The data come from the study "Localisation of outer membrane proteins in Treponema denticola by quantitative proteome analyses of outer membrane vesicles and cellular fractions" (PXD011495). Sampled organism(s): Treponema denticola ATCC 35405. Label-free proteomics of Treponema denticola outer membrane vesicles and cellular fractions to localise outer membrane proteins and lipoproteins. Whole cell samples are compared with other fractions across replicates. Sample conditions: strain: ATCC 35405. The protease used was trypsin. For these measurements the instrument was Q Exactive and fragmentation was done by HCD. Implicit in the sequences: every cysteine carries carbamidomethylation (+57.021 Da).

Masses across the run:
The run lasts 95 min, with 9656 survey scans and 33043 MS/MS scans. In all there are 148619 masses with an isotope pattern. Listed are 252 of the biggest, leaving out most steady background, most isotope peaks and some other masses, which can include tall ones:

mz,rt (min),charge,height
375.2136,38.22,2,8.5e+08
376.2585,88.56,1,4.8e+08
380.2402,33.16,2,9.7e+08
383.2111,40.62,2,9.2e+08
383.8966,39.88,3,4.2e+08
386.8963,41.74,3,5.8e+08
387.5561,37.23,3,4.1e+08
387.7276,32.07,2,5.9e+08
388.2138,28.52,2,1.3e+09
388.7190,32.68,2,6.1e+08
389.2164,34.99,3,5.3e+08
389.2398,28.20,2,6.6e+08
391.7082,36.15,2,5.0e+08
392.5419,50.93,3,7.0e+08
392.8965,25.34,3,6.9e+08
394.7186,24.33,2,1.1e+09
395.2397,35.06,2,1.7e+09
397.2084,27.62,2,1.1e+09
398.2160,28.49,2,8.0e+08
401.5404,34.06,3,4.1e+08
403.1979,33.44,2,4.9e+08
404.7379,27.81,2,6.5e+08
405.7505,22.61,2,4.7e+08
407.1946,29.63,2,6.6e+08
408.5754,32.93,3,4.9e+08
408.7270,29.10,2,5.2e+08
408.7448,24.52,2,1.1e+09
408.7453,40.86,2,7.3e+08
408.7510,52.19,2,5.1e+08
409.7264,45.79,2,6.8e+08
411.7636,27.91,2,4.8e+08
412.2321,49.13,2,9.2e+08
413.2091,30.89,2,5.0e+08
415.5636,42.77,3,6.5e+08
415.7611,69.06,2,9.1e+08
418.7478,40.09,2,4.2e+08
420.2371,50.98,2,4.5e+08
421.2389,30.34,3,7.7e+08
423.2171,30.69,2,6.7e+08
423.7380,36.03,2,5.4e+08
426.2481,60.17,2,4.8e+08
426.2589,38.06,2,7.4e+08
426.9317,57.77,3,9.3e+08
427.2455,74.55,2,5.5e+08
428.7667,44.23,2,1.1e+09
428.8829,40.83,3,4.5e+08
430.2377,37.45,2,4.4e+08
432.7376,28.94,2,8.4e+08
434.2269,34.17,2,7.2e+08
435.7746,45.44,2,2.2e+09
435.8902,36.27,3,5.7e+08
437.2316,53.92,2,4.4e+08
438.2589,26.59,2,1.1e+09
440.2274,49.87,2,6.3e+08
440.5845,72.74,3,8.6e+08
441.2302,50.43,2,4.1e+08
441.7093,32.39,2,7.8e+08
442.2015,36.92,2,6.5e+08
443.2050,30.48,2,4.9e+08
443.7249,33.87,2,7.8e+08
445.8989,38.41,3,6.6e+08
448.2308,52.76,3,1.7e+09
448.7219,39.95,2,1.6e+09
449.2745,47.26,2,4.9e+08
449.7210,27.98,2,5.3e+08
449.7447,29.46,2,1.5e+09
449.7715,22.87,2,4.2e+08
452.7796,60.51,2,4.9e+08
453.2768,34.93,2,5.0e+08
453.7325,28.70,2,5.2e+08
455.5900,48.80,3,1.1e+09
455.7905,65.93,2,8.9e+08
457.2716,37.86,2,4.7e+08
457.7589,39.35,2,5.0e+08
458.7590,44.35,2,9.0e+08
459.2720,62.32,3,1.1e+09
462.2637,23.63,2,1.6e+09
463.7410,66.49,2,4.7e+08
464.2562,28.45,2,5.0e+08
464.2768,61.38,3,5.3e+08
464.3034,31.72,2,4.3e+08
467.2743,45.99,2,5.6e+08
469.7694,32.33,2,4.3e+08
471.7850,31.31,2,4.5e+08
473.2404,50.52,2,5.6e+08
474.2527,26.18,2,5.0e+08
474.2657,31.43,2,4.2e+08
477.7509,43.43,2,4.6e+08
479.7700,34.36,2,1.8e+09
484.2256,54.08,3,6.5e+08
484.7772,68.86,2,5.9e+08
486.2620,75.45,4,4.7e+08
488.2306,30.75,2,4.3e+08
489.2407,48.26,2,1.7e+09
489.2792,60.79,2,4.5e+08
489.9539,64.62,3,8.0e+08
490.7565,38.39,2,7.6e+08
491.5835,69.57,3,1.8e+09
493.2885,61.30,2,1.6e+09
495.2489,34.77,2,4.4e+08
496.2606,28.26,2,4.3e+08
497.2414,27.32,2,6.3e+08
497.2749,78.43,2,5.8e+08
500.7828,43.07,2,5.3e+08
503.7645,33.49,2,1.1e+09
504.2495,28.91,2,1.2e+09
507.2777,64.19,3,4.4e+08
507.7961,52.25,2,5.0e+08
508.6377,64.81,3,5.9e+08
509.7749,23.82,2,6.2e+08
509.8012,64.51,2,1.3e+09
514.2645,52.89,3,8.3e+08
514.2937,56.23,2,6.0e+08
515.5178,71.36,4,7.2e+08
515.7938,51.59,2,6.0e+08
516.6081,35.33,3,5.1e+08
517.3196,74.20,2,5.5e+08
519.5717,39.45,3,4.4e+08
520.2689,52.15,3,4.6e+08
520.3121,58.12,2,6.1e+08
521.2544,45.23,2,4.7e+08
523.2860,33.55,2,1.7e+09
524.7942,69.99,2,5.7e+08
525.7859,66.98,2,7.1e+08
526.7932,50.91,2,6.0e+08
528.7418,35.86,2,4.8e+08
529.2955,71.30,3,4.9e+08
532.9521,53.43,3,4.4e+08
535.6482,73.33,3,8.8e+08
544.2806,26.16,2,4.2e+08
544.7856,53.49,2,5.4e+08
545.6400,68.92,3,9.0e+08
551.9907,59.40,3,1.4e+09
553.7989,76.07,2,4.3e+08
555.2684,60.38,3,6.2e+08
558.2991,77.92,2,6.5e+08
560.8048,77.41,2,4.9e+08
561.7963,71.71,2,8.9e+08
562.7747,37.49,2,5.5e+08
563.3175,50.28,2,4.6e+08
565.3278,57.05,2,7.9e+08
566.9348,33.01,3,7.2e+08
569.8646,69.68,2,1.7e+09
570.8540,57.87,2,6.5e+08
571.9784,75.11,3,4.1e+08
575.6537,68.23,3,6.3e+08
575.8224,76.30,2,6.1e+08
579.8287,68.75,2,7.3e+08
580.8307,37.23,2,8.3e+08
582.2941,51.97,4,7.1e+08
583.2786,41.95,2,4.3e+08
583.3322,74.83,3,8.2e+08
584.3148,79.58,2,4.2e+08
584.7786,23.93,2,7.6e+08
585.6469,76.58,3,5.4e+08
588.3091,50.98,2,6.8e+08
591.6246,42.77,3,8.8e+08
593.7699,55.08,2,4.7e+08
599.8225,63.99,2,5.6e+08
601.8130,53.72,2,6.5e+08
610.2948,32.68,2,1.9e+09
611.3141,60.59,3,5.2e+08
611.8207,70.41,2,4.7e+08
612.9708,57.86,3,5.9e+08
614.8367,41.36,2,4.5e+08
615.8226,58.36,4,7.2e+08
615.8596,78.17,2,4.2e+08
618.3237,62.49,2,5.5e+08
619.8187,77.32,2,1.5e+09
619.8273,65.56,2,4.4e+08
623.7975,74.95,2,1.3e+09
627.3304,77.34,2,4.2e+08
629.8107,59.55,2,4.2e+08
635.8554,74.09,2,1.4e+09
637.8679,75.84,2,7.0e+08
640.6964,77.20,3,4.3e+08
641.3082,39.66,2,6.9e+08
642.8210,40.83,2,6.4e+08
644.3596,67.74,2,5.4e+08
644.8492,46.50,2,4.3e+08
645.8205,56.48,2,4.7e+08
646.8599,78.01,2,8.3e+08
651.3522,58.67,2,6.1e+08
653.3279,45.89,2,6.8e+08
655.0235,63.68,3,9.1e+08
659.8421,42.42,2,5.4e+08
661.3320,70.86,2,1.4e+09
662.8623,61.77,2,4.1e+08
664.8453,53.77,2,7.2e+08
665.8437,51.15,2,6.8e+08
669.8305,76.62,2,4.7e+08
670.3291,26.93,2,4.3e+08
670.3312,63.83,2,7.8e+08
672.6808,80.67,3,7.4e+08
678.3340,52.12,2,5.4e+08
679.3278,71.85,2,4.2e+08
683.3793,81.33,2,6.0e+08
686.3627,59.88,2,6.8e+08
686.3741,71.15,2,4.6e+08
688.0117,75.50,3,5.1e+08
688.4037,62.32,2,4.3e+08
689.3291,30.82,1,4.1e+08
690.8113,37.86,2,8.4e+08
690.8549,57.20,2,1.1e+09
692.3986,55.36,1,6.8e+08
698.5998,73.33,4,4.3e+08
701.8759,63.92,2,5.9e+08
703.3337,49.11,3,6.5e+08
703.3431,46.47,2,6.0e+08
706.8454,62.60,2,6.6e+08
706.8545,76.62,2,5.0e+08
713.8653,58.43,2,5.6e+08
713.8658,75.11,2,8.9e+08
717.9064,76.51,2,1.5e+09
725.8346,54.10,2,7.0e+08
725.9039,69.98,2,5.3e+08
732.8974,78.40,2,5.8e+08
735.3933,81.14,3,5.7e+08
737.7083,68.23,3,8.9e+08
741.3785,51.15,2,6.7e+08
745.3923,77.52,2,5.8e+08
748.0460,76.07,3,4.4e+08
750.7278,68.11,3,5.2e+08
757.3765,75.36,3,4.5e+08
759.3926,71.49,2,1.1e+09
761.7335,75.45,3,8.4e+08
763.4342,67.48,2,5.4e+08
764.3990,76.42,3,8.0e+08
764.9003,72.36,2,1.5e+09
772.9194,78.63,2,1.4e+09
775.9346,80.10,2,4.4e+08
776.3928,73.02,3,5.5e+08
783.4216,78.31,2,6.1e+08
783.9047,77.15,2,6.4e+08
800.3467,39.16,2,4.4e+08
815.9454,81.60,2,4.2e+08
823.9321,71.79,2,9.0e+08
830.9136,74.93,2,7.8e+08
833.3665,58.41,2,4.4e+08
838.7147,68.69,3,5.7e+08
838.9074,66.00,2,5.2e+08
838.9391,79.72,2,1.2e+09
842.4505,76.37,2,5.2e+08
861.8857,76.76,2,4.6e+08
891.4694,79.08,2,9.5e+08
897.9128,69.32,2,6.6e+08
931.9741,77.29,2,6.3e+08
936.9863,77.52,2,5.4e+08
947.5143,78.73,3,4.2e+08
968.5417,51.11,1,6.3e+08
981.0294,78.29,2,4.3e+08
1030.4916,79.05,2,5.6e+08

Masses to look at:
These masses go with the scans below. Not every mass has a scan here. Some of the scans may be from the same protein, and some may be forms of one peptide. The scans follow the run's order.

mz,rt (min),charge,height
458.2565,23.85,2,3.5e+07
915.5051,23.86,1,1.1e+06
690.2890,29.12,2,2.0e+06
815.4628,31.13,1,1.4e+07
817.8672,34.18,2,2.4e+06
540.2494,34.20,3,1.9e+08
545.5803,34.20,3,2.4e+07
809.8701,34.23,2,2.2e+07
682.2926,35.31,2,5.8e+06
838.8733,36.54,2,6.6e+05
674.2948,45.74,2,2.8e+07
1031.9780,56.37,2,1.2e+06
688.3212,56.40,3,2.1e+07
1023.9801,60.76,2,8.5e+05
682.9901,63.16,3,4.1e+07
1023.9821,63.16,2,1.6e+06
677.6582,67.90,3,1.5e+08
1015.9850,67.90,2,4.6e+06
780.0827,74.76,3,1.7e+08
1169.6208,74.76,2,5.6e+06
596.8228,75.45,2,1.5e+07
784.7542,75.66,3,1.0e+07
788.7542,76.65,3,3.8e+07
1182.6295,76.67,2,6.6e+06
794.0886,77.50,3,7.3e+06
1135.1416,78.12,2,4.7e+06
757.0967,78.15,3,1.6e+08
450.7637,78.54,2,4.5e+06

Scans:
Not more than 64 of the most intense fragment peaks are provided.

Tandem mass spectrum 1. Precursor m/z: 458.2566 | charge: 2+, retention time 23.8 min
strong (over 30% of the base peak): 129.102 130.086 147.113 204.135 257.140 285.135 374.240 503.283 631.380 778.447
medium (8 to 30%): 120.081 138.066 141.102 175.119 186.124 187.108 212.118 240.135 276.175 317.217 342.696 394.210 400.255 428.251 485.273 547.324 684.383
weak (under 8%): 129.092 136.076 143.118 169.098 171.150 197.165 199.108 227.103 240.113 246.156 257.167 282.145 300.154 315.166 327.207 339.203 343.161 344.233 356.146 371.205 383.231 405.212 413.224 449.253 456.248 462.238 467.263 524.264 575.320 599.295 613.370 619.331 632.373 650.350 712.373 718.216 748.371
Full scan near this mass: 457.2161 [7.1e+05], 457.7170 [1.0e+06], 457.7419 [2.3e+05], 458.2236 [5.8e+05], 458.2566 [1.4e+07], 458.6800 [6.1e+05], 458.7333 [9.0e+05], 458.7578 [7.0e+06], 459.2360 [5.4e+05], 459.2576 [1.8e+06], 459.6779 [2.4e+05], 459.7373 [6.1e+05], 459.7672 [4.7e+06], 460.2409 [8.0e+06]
Candidate peptides:
  HFKEGLGK: confident, 99%
Ion assignments: y1 147.113 | y2 204.135 | y3 317.217 | y4 374.240 | y5 503.283 | y6 631.380 | y7 778.447 | b2 285.135 | b5 599.295 | b5++ 300.154 | b6 712.373 | y1-H2O 129.102 | y1-NH3 130.086 | y2-H2O 186.124 | y2-NH3 187.108 | y5-H2O 485.273 | y6-H2O 613.370 | b4-H2O 524.264 | a2 257.140 | a6 684.383 | p-H2O++ 449.253 | int(KEG) 315.166 | int(FKE) 405.212 | int(KEGL) 428.251 | int(FKEG) 462.238 | Imm-F 120.081

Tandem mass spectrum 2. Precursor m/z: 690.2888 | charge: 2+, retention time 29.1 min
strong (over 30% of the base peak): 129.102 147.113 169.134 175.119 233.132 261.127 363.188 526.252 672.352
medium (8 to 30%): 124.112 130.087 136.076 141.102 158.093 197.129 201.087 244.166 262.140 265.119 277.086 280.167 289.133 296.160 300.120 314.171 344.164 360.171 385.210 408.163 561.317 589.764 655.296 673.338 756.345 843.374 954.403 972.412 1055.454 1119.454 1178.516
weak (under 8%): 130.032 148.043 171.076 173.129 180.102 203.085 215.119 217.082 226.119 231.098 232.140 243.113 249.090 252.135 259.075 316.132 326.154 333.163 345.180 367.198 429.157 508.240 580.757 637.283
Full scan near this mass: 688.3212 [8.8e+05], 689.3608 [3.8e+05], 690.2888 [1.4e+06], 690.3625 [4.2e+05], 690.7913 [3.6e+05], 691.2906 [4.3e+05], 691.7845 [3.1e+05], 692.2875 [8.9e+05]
Candidate peptides:
  M(ox)LM(ox)ESTEYTDK: confident, 99%
Ion assignments: y1 147.113 | y2 262.140 | y3 363.188 | y4 526.252 | y5 655.296 | y6 756.345 | y7 843.374 | y8 972.412 | y9 1119.454 | b2 261.127 | b3 408.163 | y1-H2O 129.102 | y1-NH3 130.087 | y3-H2O 345.180 | y4-H2O 508.240 | y5-H2O 637.283 | y8-H2O 954.403 | y9-CH4SO 1055.454 | b2-CH4SO 197.129 | b3-CH4SO 344.164 | a2 233.132 | int(ES) 217.082 | int(TE) 231.098 | int(M(ox)E-CO) 249.090 | int(M(ox)E-H2O) 259.075 | int(YT) 265.119 | int(M(ox)E) 277.086 | Imm-Y 136.076

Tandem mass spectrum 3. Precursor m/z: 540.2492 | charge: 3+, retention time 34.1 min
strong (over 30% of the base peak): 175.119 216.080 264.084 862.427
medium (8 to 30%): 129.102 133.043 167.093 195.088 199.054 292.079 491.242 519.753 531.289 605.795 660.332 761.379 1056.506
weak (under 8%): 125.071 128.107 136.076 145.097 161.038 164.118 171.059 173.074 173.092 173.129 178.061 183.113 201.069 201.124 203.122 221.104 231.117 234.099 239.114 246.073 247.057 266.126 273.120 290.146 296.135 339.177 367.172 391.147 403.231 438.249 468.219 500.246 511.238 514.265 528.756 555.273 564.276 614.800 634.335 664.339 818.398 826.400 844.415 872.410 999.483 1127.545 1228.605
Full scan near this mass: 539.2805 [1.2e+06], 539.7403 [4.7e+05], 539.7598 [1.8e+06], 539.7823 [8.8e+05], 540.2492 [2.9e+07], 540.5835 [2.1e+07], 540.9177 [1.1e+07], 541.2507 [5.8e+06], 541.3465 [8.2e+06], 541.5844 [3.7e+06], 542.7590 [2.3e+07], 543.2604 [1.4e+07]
Candidate peptides:
  CMVTAGHTTEQLDR: confident, 99%
Ion assignments: y1 175.119 | y2 290.146 | y3 403.231 | y4 531.289 | y5 660.332 | y6 761.379 | y7 862.427 | y8 999.483 | y8++ 500.246 | y9 1056.506 | y9++ 528.756 | y10 1127.545 | y10++ 564.276 | y11++ 614.800 | y12++ 664.339 | b2 292.079 | b3 391.147 | y2-NH3 273.120 | y4-NH3 514.265 | y7-H2O 844.415 | y8-H2O++ 491.242 | y9-H2O++ 519.753 | y10-H2O++ 555.273 | y11-H2O++ 605.795 | a1 133.043 | a2 264.084 | int(TA-CO) 145.097 | int(GH-CO) 167.093 | int(TA) 173.092 | int(VT-CO) 173.129 | int(VT-H2O) 183.113 | int(GH) 195.088 | int(VT) 201.124 | int(MV-CO) 203.122 | int(HT-H2O) 221.104 | int(MV) 231.117 | int(HT) 239.114 | int(AGH) 266.126 | int(GHT) 296.135 | int(TAGH) 367.172

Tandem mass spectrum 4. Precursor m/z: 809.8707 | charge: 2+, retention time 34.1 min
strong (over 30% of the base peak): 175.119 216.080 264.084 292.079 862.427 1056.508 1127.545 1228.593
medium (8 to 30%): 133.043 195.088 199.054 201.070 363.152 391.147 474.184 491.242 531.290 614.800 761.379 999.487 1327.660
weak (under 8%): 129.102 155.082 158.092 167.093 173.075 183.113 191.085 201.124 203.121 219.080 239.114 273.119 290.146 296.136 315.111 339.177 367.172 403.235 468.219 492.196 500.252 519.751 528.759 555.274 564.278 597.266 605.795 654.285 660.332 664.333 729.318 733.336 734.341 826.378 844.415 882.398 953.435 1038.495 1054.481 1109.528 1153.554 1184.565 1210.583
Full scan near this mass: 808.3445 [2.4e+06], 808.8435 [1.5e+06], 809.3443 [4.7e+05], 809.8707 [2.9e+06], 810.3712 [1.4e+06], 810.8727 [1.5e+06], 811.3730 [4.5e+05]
Same neutral mass as scan 3, at another charge and at about the same time. Shared peaks include that scan's y8, y8++, y9, y9++, y10, y10++, y11++ and y12++.
Candidate peptides:
  CMVTAGHTTEQLDR: confident, 99%
Ion assignments: y1 175.119 | y2 290.146 | y3 403.235 | y4 531.290 | y5 660.332 | y6 761.379 | y7 862.427 | y8 999.487 | y8++ 500.252 | y9 1056.508 | y9++ 528.759 | y10 1127.545 | y10++ 564.278 | y11 1228.593 | y11++ 614.800 | y12 1327.660 | y12++ 664.333 | b2 292.079 | b3 391.147 | b4 492.196 | y1-NH3 158.092 | y2-NH3 273.119 | y7-H2O 844.415 | y8-H2O++ 491.242 | y9-H2O 1038.495 | y9-H2O++ 519.751 | y10-H2O 1109.528 | y10-H2O++ 555.274 | y11-H2O 1210.583 | y11-H2O++ 605.795 | b4-H2O 474.184 | a1 133.043 | a2 264.084 | a3 363.152 | int(GH-CO) 167.093 | int(VT-H2O) 183.113 | int(GH) 195.088 | int(VT) 201.124 | int(HT) 239.114 | int(GHT) 296.136 | int(TAGH) 367.172

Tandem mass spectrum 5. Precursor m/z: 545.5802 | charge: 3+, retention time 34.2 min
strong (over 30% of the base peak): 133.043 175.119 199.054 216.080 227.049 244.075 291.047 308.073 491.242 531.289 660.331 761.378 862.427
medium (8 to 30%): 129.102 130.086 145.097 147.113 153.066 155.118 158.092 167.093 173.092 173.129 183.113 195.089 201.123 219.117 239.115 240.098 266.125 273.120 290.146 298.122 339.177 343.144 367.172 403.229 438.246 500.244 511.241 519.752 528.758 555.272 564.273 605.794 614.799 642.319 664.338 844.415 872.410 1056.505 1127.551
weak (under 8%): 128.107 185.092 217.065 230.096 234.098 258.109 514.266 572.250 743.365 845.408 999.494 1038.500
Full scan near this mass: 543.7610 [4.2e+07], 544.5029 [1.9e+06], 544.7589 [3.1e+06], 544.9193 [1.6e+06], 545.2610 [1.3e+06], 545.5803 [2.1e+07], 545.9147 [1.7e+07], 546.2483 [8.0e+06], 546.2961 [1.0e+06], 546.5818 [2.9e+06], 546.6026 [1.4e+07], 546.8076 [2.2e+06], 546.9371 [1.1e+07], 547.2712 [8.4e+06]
Against scan 4, the neutral mass is about 15.99 Da heavier. Recurring here: scan 4's y8, y8++, y9, y9++, y10, y10++, y11++ and y12++. Shifted by that mass: scan 4's b2 to 308.073.
Candidate peptides:
  CM(ox)VTAGHTTEQLDR: confident, 99%
Ion assignments: y1 175.119 | y2 290.146 | y3 403.229 | y4 531.289 | y5 660.331 | y6 761.378 | y7 862.427 | y8 999.494 | y8++ 500.244 | y9 1056.505 | y9++ 528.758 | y10 1127.551 | y10++ 564.273 | y11++ 614.799 | y12++ 664.338 | b2 308.073 | y1-NH3 158.092 | y2-NH3 273.120 | y4-NH3 514.266 | y5-H2O 642.319 | y6-H2O 743.365 | y7-H2O 844.415 | y7-NH3 845.408 | y8-H2O++ 491.242 | y9-H2O 1038.500 | y9-H2O++ 519.752 | y10-H2O++ 555.272 | y11-H2O++ 605.794 | b2-CH4SO 244.075 | b3-CH4SO 343.144 | b6-CH4SO 572.250 | a1 133.043 | int(TA-CO) 145.097 | int(GH-CO) 167.093 | int(TA) 173.092 | int(VT-CO) 173.129 | int(VT-H2O) 183.113 | int(GH) 195.089 | int(VT) 201.123 | int(HT) 239.115 | int(EQ-H2O) 240.098 | int(EQ) 258.109 | int(AGH) 266.125 | int(TAGH) 367.172

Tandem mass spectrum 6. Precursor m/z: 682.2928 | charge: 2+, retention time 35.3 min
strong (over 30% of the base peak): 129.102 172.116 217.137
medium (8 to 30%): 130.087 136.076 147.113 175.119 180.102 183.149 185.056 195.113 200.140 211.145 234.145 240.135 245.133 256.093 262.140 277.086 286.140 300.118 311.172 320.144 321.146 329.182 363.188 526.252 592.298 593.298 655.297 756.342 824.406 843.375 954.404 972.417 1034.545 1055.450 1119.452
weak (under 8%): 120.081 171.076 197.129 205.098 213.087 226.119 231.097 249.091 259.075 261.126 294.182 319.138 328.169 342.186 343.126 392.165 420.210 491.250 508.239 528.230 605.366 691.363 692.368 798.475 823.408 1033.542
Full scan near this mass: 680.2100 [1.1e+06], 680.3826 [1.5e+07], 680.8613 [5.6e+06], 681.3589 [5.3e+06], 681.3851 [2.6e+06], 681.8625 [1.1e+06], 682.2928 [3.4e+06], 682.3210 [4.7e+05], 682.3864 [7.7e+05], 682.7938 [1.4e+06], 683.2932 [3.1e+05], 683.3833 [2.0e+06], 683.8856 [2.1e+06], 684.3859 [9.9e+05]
Relative to scan 2, the neutral mass is about 15.99 Da lighter. Shared peaks include scan 2's y2, y3, y4, y5, y6, y7, y8 and y9. Moved by the same mass: scan 2's b2 to 245.133, b3 to 392.165.
Candidate peptides:
  MLM(ox)ESTEYTDK: confident, 98%
Ion assignments: y1 147.113 | y2 262.140 | y3 363.188 | y4 526.252 | y5 655.297 | y6 756.342 | y7 843.375 | y8 972.417 | y9 1119.452 | b2 245.133 | b3 392.165 | y1-H2O 129.102 | y1-NH3 130.087 | y4-H2O 508.239 | y8-H2O 954.404 | y9-CH4SO 1055.450 | b3-CH4SO 328.169 | a2 217.137 | Imm-Y 136.076
Probably mixed in: AKEPLMVTAGESK (2+), giving b2 200.140 | y2 234.145 | b3 329.182 | y4 420.210 | y5 491.250 | y6 592.298 | y7 691.363

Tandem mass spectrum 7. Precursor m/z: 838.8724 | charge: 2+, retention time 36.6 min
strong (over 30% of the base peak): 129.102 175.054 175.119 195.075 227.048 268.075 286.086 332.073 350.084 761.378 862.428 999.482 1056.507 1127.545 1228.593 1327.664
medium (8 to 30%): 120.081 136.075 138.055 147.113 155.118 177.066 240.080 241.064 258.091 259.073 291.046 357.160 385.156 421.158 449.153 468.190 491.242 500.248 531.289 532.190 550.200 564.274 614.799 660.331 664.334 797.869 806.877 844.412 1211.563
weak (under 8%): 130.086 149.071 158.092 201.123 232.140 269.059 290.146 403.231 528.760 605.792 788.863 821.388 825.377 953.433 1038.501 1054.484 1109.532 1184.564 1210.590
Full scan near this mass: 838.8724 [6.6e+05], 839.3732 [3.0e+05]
Against scan 5, the neutral mass is about 42.01 Da heavier. The peaks in common include scan 5's y8, y8++, y9, y9++, y10, y10++, y11++ and y12++. Shifted by that mass: scan 5's b2 to 350.084.
Candidate peptides:
  (ac)-CM(ox)VTAGHTTEQLDR: probable, 90%
Ion assignments: y1 175.119 | y2 290.146 | y3 403.231 | y4 531.289 | y5 660.331 | y6 761.378 | y7 862.428 | y8 999.482 | y8++ 500.248 | y9 1056.507 | y9++ 528.760 | y10 1127.545 | y10++ 564.274 | y11 1228.593 | y11++ 614.799 | y12 1327.664 | y12++ 664.334 | b2 350.084 | b3 449.153 | b4 550.200 | y1-NH3 158.092 | y7-H2O 844.412 | y8-H2O++ 491.242 | y9-H2O 1038.501 | y10-H2O 1109.532 | y11-H2O 1210.590 | y11-NH3 1211.563 | y11-H2O++ 605.792 | b2-CH4SO 286.086 | b2-H2O 332.073 | b3-CH4SO 385.156 | b4-H2O 532.190 | a1 175.054 | a3 421.158 | p-CH4SO++ 806.877 | int(VT) 201.123

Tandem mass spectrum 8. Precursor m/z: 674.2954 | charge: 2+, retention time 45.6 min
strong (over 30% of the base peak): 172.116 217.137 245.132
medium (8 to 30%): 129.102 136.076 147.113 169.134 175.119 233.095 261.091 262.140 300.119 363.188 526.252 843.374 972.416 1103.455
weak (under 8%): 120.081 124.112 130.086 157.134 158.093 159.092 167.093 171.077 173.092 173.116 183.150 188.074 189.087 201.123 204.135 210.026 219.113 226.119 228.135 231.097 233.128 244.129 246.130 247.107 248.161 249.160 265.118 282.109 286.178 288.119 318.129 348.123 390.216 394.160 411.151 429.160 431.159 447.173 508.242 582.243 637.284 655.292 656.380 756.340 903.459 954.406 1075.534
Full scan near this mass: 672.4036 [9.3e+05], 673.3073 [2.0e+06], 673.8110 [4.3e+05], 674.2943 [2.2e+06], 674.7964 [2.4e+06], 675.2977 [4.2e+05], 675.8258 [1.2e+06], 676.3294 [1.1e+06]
Relative to scan 6, the neutral mass is about 15.99 Da lighter. The peaks in common include that scan's y1, y2, y3, y4, y5, y6, y7 and y8. Moved by the same mass: that scan's y9 to 1103.455.
Candidate peptides:
  MLMESTEYTDK: confident, 99%
Ion assignments: y1 147.113 | y2 262.140 | y3 363.188 | y4 526.252 | y5 655.292 | y6 756.340 | y7 843.374 | y8 972.416 | y9 1103.455 | b2 245.132 | y1-H2O 129.102 | y1-NH3 130.086 | y2-H2O 244.129 | y4-H2O 508.242 | y5-H2O 637.284 | y8-H2O 954.406 | a2 217.137 | int(ST-H2O) 171.077 | int(ST) 189.087 | int(TE) 231.097 | int(ME-CO) 233.095 | int(YT-H2O) 247.107 | int(ME) 261.091 | int(YT) 265.118 | int(EST-H2O) 300.119 | int(EST) 318.129 | int(MES) 348.123 | int(TEY) 394.160 | int(ESTE) 447.173 | Imm-Y 136.076

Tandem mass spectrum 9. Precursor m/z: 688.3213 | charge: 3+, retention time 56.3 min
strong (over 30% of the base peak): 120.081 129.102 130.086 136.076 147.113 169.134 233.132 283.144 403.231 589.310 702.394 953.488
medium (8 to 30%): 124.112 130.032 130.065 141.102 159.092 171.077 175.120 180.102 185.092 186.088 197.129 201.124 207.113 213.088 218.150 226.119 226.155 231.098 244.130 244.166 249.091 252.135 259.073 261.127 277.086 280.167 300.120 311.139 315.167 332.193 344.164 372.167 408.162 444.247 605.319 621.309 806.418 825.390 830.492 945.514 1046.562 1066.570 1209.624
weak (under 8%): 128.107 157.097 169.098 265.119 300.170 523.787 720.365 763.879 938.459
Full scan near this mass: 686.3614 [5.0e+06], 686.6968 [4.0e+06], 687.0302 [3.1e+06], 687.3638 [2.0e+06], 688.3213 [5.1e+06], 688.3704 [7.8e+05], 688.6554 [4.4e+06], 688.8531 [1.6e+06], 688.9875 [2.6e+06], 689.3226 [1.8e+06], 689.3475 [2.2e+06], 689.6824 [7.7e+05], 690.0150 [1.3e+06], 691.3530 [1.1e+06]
Compared with scan 2, the neutral mass is about 683.38 Da heavier. Recurring here: scan 2's b2, b3 and y1. Moved by the same mass: scan 2's y2 to 945.514 (y8 here), y3 to 1046.562 (y9 here), y4 to 1209.624 (y10 here).
Candidate peptides:
  M(ox)LM(ox)ESTEYTDKLWANAK: confident, 99%
Ion assignments: y1 147.113 | y2 218.150 | y3 332.193 | y4 403.231 | y5 589.310 | y6 702.394 | y7 830.492 | y8 945.514 | y9 1046.562 | y9++ 523.787 | y10 1209.624 | y10++ 605.319 | y12++ 720.365 | y13++ 763.879 | b2 261.127 | b3 408.162 | y1-H2O 129.102 | y1-NH3 130.086 | y2-NH3 201.124 | y3-NH3 315.167 | b2-CH4SO 197.129 | b3-CH4SO 344.164 | a2 233.132 | int(AN) 186.088 | int(TE-H2O) 213.088 | int(TE) 231.098 | int(DK) 244.130 | int(M(ox)E-CO) 249.091 | int(M(ox)E-H2O) 259.073 | int(YT) 265.119 | int(M(ox)E) 277.086 | int(LW) 300.170 | int(WAN) 372.167 | Imm-Y 136.076 | Imm-W 159.092

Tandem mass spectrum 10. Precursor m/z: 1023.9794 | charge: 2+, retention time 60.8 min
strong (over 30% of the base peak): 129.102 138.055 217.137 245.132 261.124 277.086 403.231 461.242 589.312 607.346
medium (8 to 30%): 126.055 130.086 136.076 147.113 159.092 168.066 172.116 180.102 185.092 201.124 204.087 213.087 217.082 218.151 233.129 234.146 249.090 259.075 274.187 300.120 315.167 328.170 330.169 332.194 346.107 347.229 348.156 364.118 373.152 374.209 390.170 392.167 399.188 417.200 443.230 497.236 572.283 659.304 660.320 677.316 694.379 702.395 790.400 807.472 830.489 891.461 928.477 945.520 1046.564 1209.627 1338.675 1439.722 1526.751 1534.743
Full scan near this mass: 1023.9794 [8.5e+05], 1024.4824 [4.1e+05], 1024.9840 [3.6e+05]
Against scan 9, the neutral mass is about 16.00 Da lighter. Recurring here: scan 9's y3, y4, y5, y6, y7, y8, y9 and y10. Shifted by that mass: scan 9's b3 to 392.167.
Candidate peptides:
  M(ox)LMESTEYTDKLWANAK: possible, 55%
  MLM(ox)ESTEYTDKLWANAK: possible, 45%
The site of the modification is ambiguous.
Ion assignments, taking the likeliest candidate: y1 147.113 | y2 218.151 | y3 332.194 | y4 403.231 | y5 589.312 | y6 702.395 | y7 830.489 | y8 945.520 | y9 1046.564 | y10 1209.627 | y11 1338.675 | y12 1439.722 | y13 1526.751 | b2 261.124 | b3 392.167 | y1-H2O 129.102 | y1-NH3 130.086 | y2-NH3 201.124 | y3-NH3 315.167 | y5-NH3 572.283 | b3-CH4SO 328.170 | Imm-Y 136.076 | Imm-W 159.092

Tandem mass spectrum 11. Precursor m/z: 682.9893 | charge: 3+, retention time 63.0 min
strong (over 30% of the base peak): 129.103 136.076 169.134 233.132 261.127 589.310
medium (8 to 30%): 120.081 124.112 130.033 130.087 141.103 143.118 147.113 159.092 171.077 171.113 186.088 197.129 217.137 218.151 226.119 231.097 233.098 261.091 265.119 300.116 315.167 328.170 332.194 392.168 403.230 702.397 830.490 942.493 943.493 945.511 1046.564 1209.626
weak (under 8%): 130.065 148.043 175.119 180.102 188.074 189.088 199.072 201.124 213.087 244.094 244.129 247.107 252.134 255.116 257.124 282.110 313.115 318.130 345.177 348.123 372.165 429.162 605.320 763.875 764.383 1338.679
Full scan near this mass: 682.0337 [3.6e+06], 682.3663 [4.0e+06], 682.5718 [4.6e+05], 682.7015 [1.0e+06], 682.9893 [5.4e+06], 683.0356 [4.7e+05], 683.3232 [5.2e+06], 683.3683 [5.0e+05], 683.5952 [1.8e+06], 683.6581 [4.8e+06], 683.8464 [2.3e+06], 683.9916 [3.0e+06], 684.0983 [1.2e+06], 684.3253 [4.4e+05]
Compared with scan 9, this peptide measures about 16.00 Da lighter. The peaks in common include scan 9's y5, y6, y7, y8, y9, y10, y10++ and y13++. Moved by the same mass: scan 9's b3 to 392.168.
Candidate peptides:
  M(ox)LMESTEYTDKLWANAK: confident, 98%
Ion assignments: y1 147.113 | y2 218.151 | y3 332.194 | y4 403.230 | y5 589.310 | y6 702.397 | y7 830.490 | y8 945.511 | y9 1046.564 | y10 1209.626 | y10++ 605.320 | y11 1338.679 | y13++ 763.875 | b2 261.127 | b3 392.168 | y1-H2O 129.103 | y1-NH3 130.087 | y2-NH3 201.124 | y3-NH3 315.167 | b2-CH4SO 197.129 | b3-CH4SO 328.170 | a2 233.132 | int(ST-H2O) 171.077 | int(AN) 186.088 | int(ST) 189.088 | int(TE-H2O) 213.087 | int(TE) 231.097 | int(ME-CO) 233.098 | int(DK) 244.129 | int(YT-H2O) 247.107 | int(ANA) 257.124 | int(ME) 261.091 | int(YT) 265.119 | int(EST) 318.130 | int(TDK) 345.177 | int(MES) 348.123 | int(WAN) 372.165 | Imm-Y 136.076 | Imm-W 159.092 | y13++ isotope 764.383

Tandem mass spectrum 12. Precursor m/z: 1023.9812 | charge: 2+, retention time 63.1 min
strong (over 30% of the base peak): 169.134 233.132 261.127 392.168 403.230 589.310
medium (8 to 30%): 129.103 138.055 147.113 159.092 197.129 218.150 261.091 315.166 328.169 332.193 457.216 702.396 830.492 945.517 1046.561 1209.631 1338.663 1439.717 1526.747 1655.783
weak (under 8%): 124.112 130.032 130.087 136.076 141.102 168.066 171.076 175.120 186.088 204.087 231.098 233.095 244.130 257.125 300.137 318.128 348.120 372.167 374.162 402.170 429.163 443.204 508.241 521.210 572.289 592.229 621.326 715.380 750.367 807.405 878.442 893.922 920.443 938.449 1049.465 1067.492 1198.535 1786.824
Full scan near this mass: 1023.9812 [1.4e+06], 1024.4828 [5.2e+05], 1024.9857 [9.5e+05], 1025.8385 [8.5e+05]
Same neutral mass as scan 11, in a different charge state and at about the same time. Recurring here: that scan's y4, y5, y6, y7, y8, y9, y10 and y11.
Candidate peptides:
  M(ox)LMESTEYTDKLWANAK: confident, 99%
Ion assignments: y1 147.113 | y2 218.150 | y3 332.193 | y4 403.230 | y5 589.310 | y6 702.396 | y7 830.492 | y8 945.517 | y9 1046.561 | y10 1209.631 | y11 1338.663 | y12 1439.717 | y13 1526.747 | y14 1655.783 | y15 1786.824 | y15++ 893.922 | b2 261.127 | b3 392.168 | b4 521.210 | y1-H2O 129.103 | y1-NH3 130.087 | y3-NH3 315.166 | y5-NH3 572.289 | b2-CH4SO 197.129 | b3-CH4SO 328.169 | a2 233.132 | int(AN) 186.088 | int(TE) 231.098 | int(ME-CO) 233.095 | int(DK) 244.130 | int(ANA) 257.125 | int(ME) 261.091 | int(EST) 318.128 | int(WAN) 372.167 | int(WANA) 443.204 | int(YTDK) 508.241 | Imm-Y 136.076 | Imm-W 159.092

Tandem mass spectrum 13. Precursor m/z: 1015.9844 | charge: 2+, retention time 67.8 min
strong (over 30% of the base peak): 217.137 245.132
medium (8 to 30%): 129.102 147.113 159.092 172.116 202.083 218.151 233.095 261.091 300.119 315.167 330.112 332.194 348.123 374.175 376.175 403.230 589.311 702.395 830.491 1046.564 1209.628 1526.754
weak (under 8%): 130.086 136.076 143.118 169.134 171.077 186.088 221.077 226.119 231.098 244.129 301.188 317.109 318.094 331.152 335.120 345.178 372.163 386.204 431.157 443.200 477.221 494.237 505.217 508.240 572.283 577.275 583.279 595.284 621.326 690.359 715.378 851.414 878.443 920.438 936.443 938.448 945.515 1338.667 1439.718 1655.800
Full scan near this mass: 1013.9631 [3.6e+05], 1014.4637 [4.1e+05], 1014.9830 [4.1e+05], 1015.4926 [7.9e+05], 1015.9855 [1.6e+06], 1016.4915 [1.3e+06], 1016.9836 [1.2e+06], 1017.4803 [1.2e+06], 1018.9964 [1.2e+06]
Compared with scan 11, this peptide measures about 15.99 Da lighter. Shared peaks include that scan's y4, y5, y6, y7, y8, y9, y10 and y11. Moved by the same mass: scan 11's b2 to 245.132, b3 to 376.175.
Candidate peptides:
  MLMESTEYTDKLWANAK: confident, 99%
Ion assignments: y1 147.113 | y2 218.151 | y3 332.194 | y4 403.230 | y5 589.311 | y6 702.395 | y7 830.491 | y8 945.515 | y9 1046.564 | y10 1209.628 | y11 1338.667 | y12 1439.718 | y13 1526.754 | y14 1655.800 | b2 245.132 | b3 376.175 | b4 505.217 | y1-H2O 129.102 | y1-NH3 130.086 | y3-NH3 315.167 | y4-NH3 386.204 | y5-NH3 572.283 | a2 217.137 | a4 477.221 | int(AN) 186.088 | int(TE) 231.098 | int(ME-CO) 233.095 | int(DK) 244.129 | int(ME) 261.091 | int(MES-H2O) 330.112 | int(TDK) 345.178 | int(MES) 348.123 | int(LME) 374.175 | int(YTDK) 508.240 | Imm-Y 136.076 | Imm-W 159.092

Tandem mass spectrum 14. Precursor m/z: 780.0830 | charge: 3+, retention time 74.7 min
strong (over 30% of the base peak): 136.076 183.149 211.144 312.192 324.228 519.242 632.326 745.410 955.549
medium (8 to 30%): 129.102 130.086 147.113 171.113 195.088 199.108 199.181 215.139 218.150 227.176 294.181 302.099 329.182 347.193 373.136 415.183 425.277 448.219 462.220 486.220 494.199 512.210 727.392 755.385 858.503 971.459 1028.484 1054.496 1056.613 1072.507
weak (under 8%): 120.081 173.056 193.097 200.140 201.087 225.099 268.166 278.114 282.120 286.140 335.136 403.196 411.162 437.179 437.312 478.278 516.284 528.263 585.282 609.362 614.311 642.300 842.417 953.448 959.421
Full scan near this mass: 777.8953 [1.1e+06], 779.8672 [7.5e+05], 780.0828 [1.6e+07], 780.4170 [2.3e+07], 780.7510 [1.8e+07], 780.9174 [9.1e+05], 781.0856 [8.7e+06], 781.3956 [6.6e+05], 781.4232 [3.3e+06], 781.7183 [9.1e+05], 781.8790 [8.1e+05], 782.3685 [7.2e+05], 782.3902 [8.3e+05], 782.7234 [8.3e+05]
Candidate peptides:
  LGYNIGHSETPITPIIIGDEAK: confident, 99%
Ion assignments: y1 147.113 | y2 218.150 | y3 347.193 | y4 462.220 | y5 519.242 | y6 632.326 | y7 745.410 | y9 955.549 | y9++ 478.278 | b2 171.113 | b4 448.219 | b7 755.385 | b8 842.417 | b9 971.459 | b10 1072.507 | b11++ 585.282 | y1-H2O 129.102 | y1-NH3 130.086 | y2-H2O 200.140 | y3-H2O 329.182 | y6-H2O 614.311 | b9-H2O 953.448 | b10-H2O 1054.496 | a7 727.392 | int(GD) 173.056 | int(PI-CO) 183.149 | int(GH) 195.088 | int(TP) 199.108 | int(II-CO) 199.181 | int(EA) 201.087 | int(PI) 211.144 | int(IT) 215.139 | int(HS) 225.099 | int(II) 227.176 | int(YN) 278.114 | int(GHS) 282.120 | int(IGD) 286.140 | int(TPI-H2O) 294.181 | int(GDE) 302.099 | int(TPI) 312.192 | int(PII) 324.228 | int(GYN) 335.136 | int(GDEA) 373.136 | int(GHSE) 411.162 | int(SETP) 415.183 | int(ITPI) 425.277 | int(PIII) 437.312 | int(PIIIGD) 609.362 | Imm-Y 136.076

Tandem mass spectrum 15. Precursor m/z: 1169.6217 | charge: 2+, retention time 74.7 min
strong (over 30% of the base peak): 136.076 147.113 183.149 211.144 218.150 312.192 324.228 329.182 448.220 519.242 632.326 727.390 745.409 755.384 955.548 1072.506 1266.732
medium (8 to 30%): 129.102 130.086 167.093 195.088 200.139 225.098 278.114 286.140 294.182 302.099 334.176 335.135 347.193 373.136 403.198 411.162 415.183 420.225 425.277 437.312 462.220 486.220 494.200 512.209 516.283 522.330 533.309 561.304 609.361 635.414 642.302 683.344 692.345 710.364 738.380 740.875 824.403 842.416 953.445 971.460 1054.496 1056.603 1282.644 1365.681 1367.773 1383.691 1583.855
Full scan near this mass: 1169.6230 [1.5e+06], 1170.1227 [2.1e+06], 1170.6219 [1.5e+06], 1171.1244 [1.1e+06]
Same neutral mass as scan 14, at another charge and at about the same time. Recurring here: scan 14's y1, y2, y3, y4, y5, y6, y7 and y9.
Candidate peptides:
  LGYNIGHSETPITPIIIGDEAK: confident, 99%
Ion assignments: y1 147.113 | y2 218.150 | y3 347.193 | y4 462.220 | y5 519.242 | y6 632.326 | y7 745.409 | y9 955.548 | y10 1056.603 | y12 1266.732 | y13 1367.773 | y15 1583.855 | b3 334.176 | b4 448.220 | b5 561.304 | b7 755.384 | b8 842.416 | b9 971.460 | b10 1072.506 | b12 1282.644 | b13 1383.691 | b13++ 692.345 | b14++ 740.875 | y1-H2O 129.102 | y1-NH3 130.086 | y2-H2O 200.139 | y3-H2O 329.182 | b8-H2O 824.403 | b9-H2O 953.445 | b10-H2O 1054.496 | b13-H2O 1365.681 | b13-H2O++ 683.344 | a4 420.225 | a5 533.309 | a7 727.390 | int(GH-CO) 167.093 | int(PI-CO) 183.149 | int(GH) 195.088 | int(PI) 211.144 | int(HS) 225.098 | int(YN) 278.114 | int(IGD) 286.140 | int(TPI-H2O) 294.182 | int(GDE) 302.099 | int(TPI) 312.192 | int(PII) 324.228 | int(GYN) 335.135 | int(GDEA) 373.136 | int(GHSE) 411.162 | int(SETP) 415.183 | int(ITPI) 425.277 | int(PIII) 437.312 | int(PITPI) 522.330 | int(PIIIGD) 609.361 | int(PITPII) 635.414 | Imm-Y 136.076

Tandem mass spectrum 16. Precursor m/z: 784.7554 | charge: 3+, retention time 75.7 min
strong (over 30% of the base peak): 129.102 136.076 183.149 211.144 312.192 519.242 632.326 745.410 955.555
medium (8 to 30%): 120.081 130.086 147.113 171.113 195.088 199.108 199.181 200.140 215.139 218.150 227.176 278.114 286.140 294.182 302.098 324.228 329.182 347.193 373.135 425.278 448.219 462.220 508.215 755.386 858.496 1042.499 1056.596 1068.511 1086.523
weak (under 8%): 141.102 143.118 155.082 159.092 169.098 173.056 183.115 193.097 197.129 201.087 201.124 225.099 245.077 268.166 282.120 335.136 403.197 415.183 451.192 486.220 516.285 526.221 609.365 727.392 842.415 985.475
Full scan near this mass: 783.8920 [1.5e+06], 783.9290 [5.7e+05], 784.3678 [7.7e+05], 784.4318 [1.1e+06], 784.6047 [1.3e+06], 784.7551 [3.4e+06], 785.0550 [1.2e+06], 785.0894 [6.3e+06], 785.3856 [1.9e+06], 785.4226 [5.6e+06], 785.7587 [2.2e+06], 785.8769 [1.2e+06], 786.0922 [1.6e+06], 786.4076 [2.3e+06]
Relative to scan 15, this peptide measures about 14.02 Da heavier. Recurring here: scan 15's y2, y3, y4, y5, y6, y7, y9 and y10. Moved by the same mass: scan 15's b9 to 985.475, b10 to 1086.523.
Candidate peptides:
  LGYNIGHSE(me)TPITPIIIGDEAK: probable, 90%
Ion assignments: y1 147.113 | y2 218.150 | y3 347.193 | y4 462.220 | y5 519.242 | y6 632.326 | y7 745.410 | y8 858.496 | y9 955.555 | y10 1056.596 | b2 171.113 | b4 448.219 | b7 755.386 | b8 842.415 | b9 985.475 | b10 1086.523 | y1-H2O 129.102 | y1-NH3 130.086 | y2-H2O 200.140 | y2-NH3 201.124 | y3-H2O 329.182 | b10-H2O 1068.511 | a2 143.118 | a7 727.392 | int(GD) 173.056 | int(PI-CO) 183.149 | int(GH) 195.088 | int(IT-H2O) 197.129 | int(TP) 199.108 | int(II-CO) 199.181 | int(EA) 201.087 | int(PI) 211.144 | int(IT) 215.139 | int(HS) 225.099 | int(II) 227.176 | int(DE) 245.077 | int(YN) 278.114 | int(GHS) 282.120 | int(IGD) 286.140 | int(TPI-H2O) 294.182 | int(GDE) 302.098 | int(TPI) 312.192 | int(PII) 324.228 | int(GYN) 335.136 | int(GDEA) 373.135 | int(IGDE) 415.183 | int(ITPI) 425.278 | int(PIIIGD) 609.365 | Imm-Y 136.076

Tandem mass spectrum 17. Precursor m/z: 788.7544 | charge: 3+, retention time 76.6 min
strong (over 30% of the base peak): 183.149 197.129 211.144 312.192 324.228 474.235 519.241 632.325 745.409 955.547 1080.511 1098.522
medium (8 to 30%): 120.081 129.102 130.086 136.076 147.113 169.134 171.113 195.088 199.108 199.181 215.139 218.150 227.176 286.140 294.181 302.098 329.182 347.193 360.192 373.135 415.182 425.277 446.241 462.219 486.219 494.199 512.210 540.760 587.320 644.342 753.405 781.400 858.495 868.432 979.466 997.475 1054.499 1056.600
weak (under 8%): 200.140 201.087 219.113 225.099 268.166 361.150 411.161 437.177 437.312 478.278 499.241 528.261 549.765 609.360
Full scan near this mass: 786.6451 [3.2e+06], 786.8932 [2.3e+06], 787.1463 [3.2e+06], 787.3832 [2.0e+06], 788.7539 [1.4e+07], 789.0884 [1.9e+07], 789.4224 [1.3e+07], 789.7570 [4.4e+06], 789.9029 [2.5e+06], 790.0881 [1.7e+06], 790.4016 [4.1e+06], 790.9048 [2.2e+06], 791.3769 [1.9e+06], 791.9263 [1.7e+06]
Against scan 15, the neutral mass is about 26.01 Da heavier. The peaks in common include scan 15's y2, y3, y4, y5, y6, y7, y9 and y10. Moved by the same mass: scan 15's b3 to 360.192, b4 to 474.235, b5 to 587.320, b7 to 781.400, b8 to 868.432.
Candidate peptides:
  (+26)-LGYNIGHSETPITPIIIGDEAK: probable, 90%
Ion assignments: y1 147.113 | y2 218.150 | y3 347.193 | y4 462.219 | y5 519.241 | y6 632.325 | y7 745.409 | y8 858.495 | y9 955.547 | y9++ 478.278 | y10 1056.600 | b2 197.129 | b3 360.192 | b4 474.235 | b5 587.320 | b6 644.342 | b7 781.400 | b8 868.432 | b9 997.475 | b9++ 499.241 | b10 1098.522 | b10++ 549.765 | y1-H2O 129.102 | y1-NH3 130.086 | y2-H2O 200.140 | y3-H2O 329.182 | b9-H2O 979.466 | b10-H2O 1080.511 | b10-H2O++ 540.760 | a2 169.134 | a4 446.241 | a7 753.405 | int(IG) 171.113 | int(PI-CO) 183.149 | int(GH) 195.088 | int(TP) 199.108 | int(II-CO) 199.181 | int(EA) 201.087 | int(PI) 211.144 | int(IT) 215.139 | int(HS) 225.099 | int(II) 227.176 | int(IGD) 286.140 | int(TPI-H2O) 294.181 | int(GDE) 302.098 | int(TPI) 312.192 | int(PII) 324.228 | int(GDEA) 373.135 | int(GHSE) 411.161 | int(SETP) 415.182 | int(ITPI) 425.277 | int(PIII) 437.312 | int(PIIIGD) 609.360 | Imm-Y 136.076

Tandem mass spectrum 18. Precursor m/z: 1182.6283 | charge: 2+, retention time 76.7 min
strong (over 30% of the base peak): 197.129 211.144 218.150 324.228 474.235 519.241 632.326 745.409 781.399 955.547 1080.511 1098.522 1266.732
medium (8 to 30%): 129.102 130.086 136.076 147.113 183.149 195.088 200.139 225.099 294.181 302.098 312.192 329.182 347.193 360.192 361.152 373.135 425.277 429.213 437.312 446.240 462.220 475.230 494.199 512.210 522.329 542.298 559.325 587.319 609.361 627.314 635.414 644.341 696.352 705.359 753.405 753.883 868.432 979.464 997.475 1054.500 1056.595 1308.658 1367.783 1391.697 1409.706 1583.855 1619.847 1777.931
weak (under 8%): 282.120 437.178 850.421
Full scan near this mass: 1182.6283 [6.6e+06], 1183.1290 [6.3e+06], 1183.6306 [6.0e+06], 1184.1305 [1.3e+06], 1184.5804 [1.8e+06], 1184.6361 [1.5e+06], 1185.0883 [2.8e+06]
The same neutral mass as scan 17, at another charge and at about the same time. Shared peaks include that scan's y2, y3, y4, y5, y6, y7, y9 and y10.
Candidate peptides:
  (+26)-LGYNIGHSETPITPIIIGDEAK: probable, 85%
Ion assignments: y1 147.113 | y2 218.150 | y3 347.193 | y4 462.220 | y5 519.241 | y6 632.326 | y7 745.409 | y9 955.547 | y10 1056.595 | y12 1266.732 | y13 1367.783 | y15 1583.855 | y17 1777.931 | b2 197.129 | b3 360.192 | b4 474.235 | b5 587.319 | b6 644.341 | b7 781.399 | b8 868.432 | b9 997.475 | b10 1098.522 | b12 1308.658 | b13 1409.706 | b13++ 705.359 | b14++ 753.883 | b15 1619.847 | y1-H2O 129.102 | y1-NH3 130.086 | y2-H2O 200.139 | y3-H2O 329.182 | b6-NH3 627.314 | b8-H2O 850.421 | b9-H2O 979.464 | b10-H2O 1080.511 | b13-H2O 1391.697 | b13-H2O++ 696.352 | a4 446.240 | a5 559.325 | a7 753.405 | int(PI-CO) 183.149 | int(GH) 195.088 | int(PI) 211.144 | int(HS) 225.099 | int(GHS) 282.120 | int(TPI-H2O) 294.181 | int(GDE) 302.098 | int(TPI) 312.192 | int(PII) 324.228 | int(GDEA) 373.135 | int(ITPI) 425.277 | int(PIII) 437.312 | int(PITPI) 522.329 | int(PIIIGD) 609.361 | int(PITPII) 635.414 | Imm-Y 136.076

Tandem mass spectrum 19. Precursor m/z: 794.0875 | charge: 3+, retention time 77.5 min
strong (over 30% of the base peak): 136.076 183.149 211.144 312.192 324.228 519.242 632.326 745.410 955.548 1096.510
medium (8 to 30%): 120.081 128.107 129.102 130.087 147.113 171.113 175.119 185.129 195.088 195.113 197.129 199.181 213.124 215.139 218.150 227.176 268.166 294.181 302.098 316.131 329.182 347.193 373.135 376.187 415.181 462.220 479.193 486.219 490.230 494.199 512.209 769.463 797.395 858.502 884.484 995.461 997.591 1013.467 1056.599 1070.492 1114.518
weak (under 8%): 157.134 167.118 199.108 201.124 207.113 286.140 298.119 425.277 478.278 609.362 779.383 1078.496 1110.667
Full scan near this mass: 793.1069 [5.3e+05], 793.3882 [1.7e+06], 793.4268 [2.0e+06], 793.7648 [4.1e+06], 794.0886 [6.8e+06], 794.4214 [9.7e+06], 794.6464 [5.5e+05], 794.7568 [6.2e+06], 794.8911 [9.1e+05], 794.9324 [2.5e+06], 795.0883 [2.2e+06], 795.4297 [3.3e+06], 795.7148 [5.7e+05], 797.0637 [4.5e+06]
Against scan 15, this peptide measures about 42.01 Da heavier. Recurring here: scan 15's y2, y3, y4, y5, y6, y7, y9 and y10. Shifted by that mass: that scan's b3 to 376.187, b4 to 490.230, b7 to 797.395, b9 to 1013.467, b10 to 1114.518.
Candidate peptides:
  (ac)-LGYNIGHSETPITPIIIGDEAK: probable, 85%
Ion assignments: y1 147.113 | y2 218.150 | y3 347.193 | y4 462.220 | y5 519.242 | y6 632.326 | y7 745.410 | y8 858.502 | y9 955.548 | y9++ 478.278 | y10 1056.599 | b2 213.124 | b3 376.187 | b4 490.230 | b7 797.395 | b9 1013.467 | b10 1114.518 | y1-H2O 129.102 | y1-NH3 130.087 | y2-NH3 201.124 | y3-H2O 329.182 | b2-H2O 195.113 | b7-H2O 779.383 | b9-H2O 995.461 | b10-H2O 1096.510 | a1 128.107 | a2 185.129 | int(IG) 171.113 | int(PI-CO) 183.149 | int(GH) 195.088 | int(IT-H2O) 197.129 | int(TP) 199.108 | int(II-CO) 199.181 | int(PI) 211.144 | int(IT) 215.139 | int(II) 227.176 | int(IGD) 286.140 | int(TPI-H2O) 294.181 | int(GDE) 302.098 | int(TPI) 312.192 | int(PII) 324.228 | int(GDEA) 373.135 | int(SETP) 415.181 | int(ITPI) 425.277 | int(PIIIGD) 609.362 | Imm-Y 136.076

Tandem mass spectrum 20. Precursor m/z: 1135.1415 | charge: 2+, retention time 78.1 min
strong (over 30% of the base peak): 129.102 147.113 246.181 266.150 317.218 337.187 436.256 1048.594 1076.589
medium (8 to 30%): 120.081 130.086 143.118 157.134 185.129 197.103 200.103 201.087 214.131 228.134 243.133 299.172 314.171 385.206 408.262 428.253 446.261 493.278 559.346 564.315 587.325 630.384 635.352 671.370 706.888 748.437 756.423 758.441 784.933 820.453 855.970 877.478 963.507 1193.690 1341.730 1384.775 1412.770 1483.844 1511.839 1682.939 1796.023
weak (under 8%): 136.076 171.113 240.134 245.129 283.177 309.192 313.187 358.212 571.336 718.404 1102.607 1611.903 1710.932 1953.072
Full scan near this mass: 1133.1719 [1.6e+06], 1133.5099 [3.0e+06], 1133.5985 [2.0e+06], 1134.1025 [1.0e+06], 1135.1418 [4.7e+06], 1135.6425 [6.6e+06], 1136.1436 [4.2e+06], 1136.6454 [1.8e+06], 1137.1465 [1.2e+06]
Candidate peptides:
  GRPFLFSTGLPPAAVGAAIEAVK: confident, 99%
Ion assignments: y1 147.113 | y2 246.181 | y3 317.218 | y4 446.261 | y5 559.346 | y6 630.384 | y8 758.441 | y13 1193.690 | b2 214.131 | b5 571.336 | b6 718.404 | b9 963.507 | b10 1076.589 | b11++ 587.325 | b13 1341.730 | b13++ 671.370 | b14 1412.770 | b14++ 706.888 | b15 1511.839 | b15++ 756.423 | b16++ 784.933 | b17++ 820.453 | b18 1710.932 | b18++ 855.970 | b20 1953.072 | y1-H2O 129.102 | y1-NH3 130.086 | y4-H2O 428.253 | b2-NH3 197.103 | a10 1048.594 | a14 1384.775 | a15 1483.844 | a18 1682.939 | int(GL-CO) 143.118 | int(AI-CO) 157.134 | int(GL) 171.113 | int(AI) 185.129 | int(GAA) 200.103 | int(EA) 201.087 | int(AVG) 228.134 | int(PAA) 240.134 | int(IE) 243.133 | int(PF) 245.129 | int(PPA) 266.150 | int(AAVG) 299.172 | int(GAAI) 313.187 | int(AIE) 314.171 | int(PPAA) 337.187 | int(PFL) 358.212 | int(AAIE) 385.206 | int(PPAAV) 436.256 | int(PPAAVG) 493.278 | Imm-F 120.081

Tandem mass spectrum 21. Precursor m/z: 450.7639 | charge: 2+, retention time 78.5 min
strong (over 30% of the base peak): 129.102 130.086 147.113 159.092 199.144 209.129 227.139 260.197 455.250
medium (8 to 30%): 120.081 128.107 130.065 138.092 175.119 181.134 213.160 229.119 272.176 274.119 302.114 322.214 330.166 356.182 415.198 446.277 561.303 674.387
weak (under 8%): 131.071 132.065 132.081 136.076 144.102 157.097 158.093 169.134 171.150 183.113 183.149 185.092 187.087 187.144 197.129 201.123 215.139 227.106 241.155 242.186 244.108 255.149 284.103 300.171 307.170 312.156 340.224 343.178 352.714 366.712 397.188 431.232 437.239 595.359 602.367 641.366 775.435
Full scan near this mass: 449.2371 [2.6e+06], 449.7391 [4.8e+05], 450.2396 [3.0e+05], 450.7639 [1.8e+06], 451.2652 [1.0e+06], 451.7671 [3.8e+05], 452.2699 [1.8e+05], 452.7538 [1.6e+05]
Candidate peptides:
  (+26)-VTIDWLK: probable, 90%
Ion assignments: y1 147.113 | y2 260.197 | y3 446.277 | y4 561.303 | y5 674.387 | y6 775.435 | b2 227.139 | b3 340.224 | b4 455.250 | y1-H2O 129.102 | y1-NH3 130.086 | y2-H2O 242.186 | b2-H2O 209.129 | b3-H2O 322.214 | b4-H2O 437.239 | a2 199.144 | int(TI-CO) 187.144 | int(TI-H2O) 197.129 | int(ID-CO) 201.123 | int(TI) 215.139 | int(ID) 229.119 | int(WL-CO) 272.176 | int(DW-CO) 274.119 | int(WL) 300.171 | int(DW) 302.114 | int(TID-H2O) 312.156 | int(TID) 330.166 | int(IDW) 415.198 | Imm-W 159.092

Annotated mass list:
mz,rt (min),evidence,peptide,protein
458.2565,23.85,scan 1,HFKEGLGK,TDE_2194
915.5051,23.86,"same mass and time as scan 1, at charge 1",HFKEGLGK,TDE_2194
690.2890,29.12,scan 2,M(ox)LM(ox)ESTEYTDK,TDE_2194
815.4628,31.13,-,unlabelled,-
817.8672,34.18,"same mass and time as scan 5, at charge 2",CM(ox)VTAGHTTEQLDR,TDE_2194
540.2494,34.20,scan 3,CMVTAGHTTEQLDR,TDE_2194
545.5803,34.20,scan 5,CM(ox)VTAGHTTEQLDR,TDE_2194
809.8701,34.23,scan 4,CMVTAGHTTEQLDR,TDE_2194
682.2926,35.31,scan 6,MLM(ox)ESTEYTDK,TDE_2194
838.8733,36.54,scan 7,(ac)-CM(ox)VTAGHTTEQLDR,TDE_2194
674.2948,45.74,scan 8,MLMESTEYTDK,TDE_2194
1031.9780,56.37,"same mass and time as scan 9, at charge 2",M(ox)LM(ox)ESTEYTDKLWANAK,TDE_2194
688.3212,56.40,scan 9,M(ox)LM(ox)ESTEYTDKLWANAK,TDE_2194
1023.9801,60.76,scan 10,M(ox)LMESTEYTDKLWANAK (site uncertain),TDE_2194
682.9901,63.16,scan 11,M(ox)LMESTEYTDKLWANAK,TDE_2194
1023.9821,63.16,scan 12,M(ox)LMESTEYTDKLWANAK,TDE_2194
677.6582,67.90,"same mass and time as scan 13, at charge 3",MLMESTEYTDKLWANAK,TDE_2194
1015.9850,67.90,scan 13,MLMESTEYTDKLWANAK,TDE_2194
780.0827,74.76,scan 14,LGYNIGHSETPITPIIIGDEAK,TDE_2194
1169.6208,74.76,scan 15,LGYNIGHSETPITPIIIGDEAK,TDE_2194
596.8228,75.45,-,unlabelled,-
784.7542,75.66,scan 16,LGYNIGHSE(me)TPITPIIIGDEAK,TDE_2194
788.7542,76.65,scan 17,(+26)-LGYNIGHSETPITPIIIGDEAK,TDE_2194
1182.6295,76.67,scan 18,(+26)-LGYNIGHSETPITPIIIGDEAK,TDE_2194
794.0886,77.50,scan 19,(ac)-LGYNIGHSETPITPIIIGDEAK,TDE_2194
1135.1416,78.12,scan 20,GRPFLFSTGLPPAAVGAAIEAVK,TDE_2194
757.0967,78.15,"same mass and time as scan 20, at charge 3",GRPFLFSTGLPPAAVGAAIEAVK,TDE_2194
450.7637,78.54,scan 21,(+26)-VTIDWLK,TDE_2194

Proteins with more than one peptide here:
- Scans 1, 2, 3, 4, 5, 6, 7, 8, 9, 10, 11, 12, 13, 14, 15, 16, 17, 18, 19, 20 and 21: 7 peptides of 8-amino-7-oxononanoate synthase (TDE_2194, Q73KM3). These scans cover residues 257-263, 266-335 and 367-380 of its 395 residues.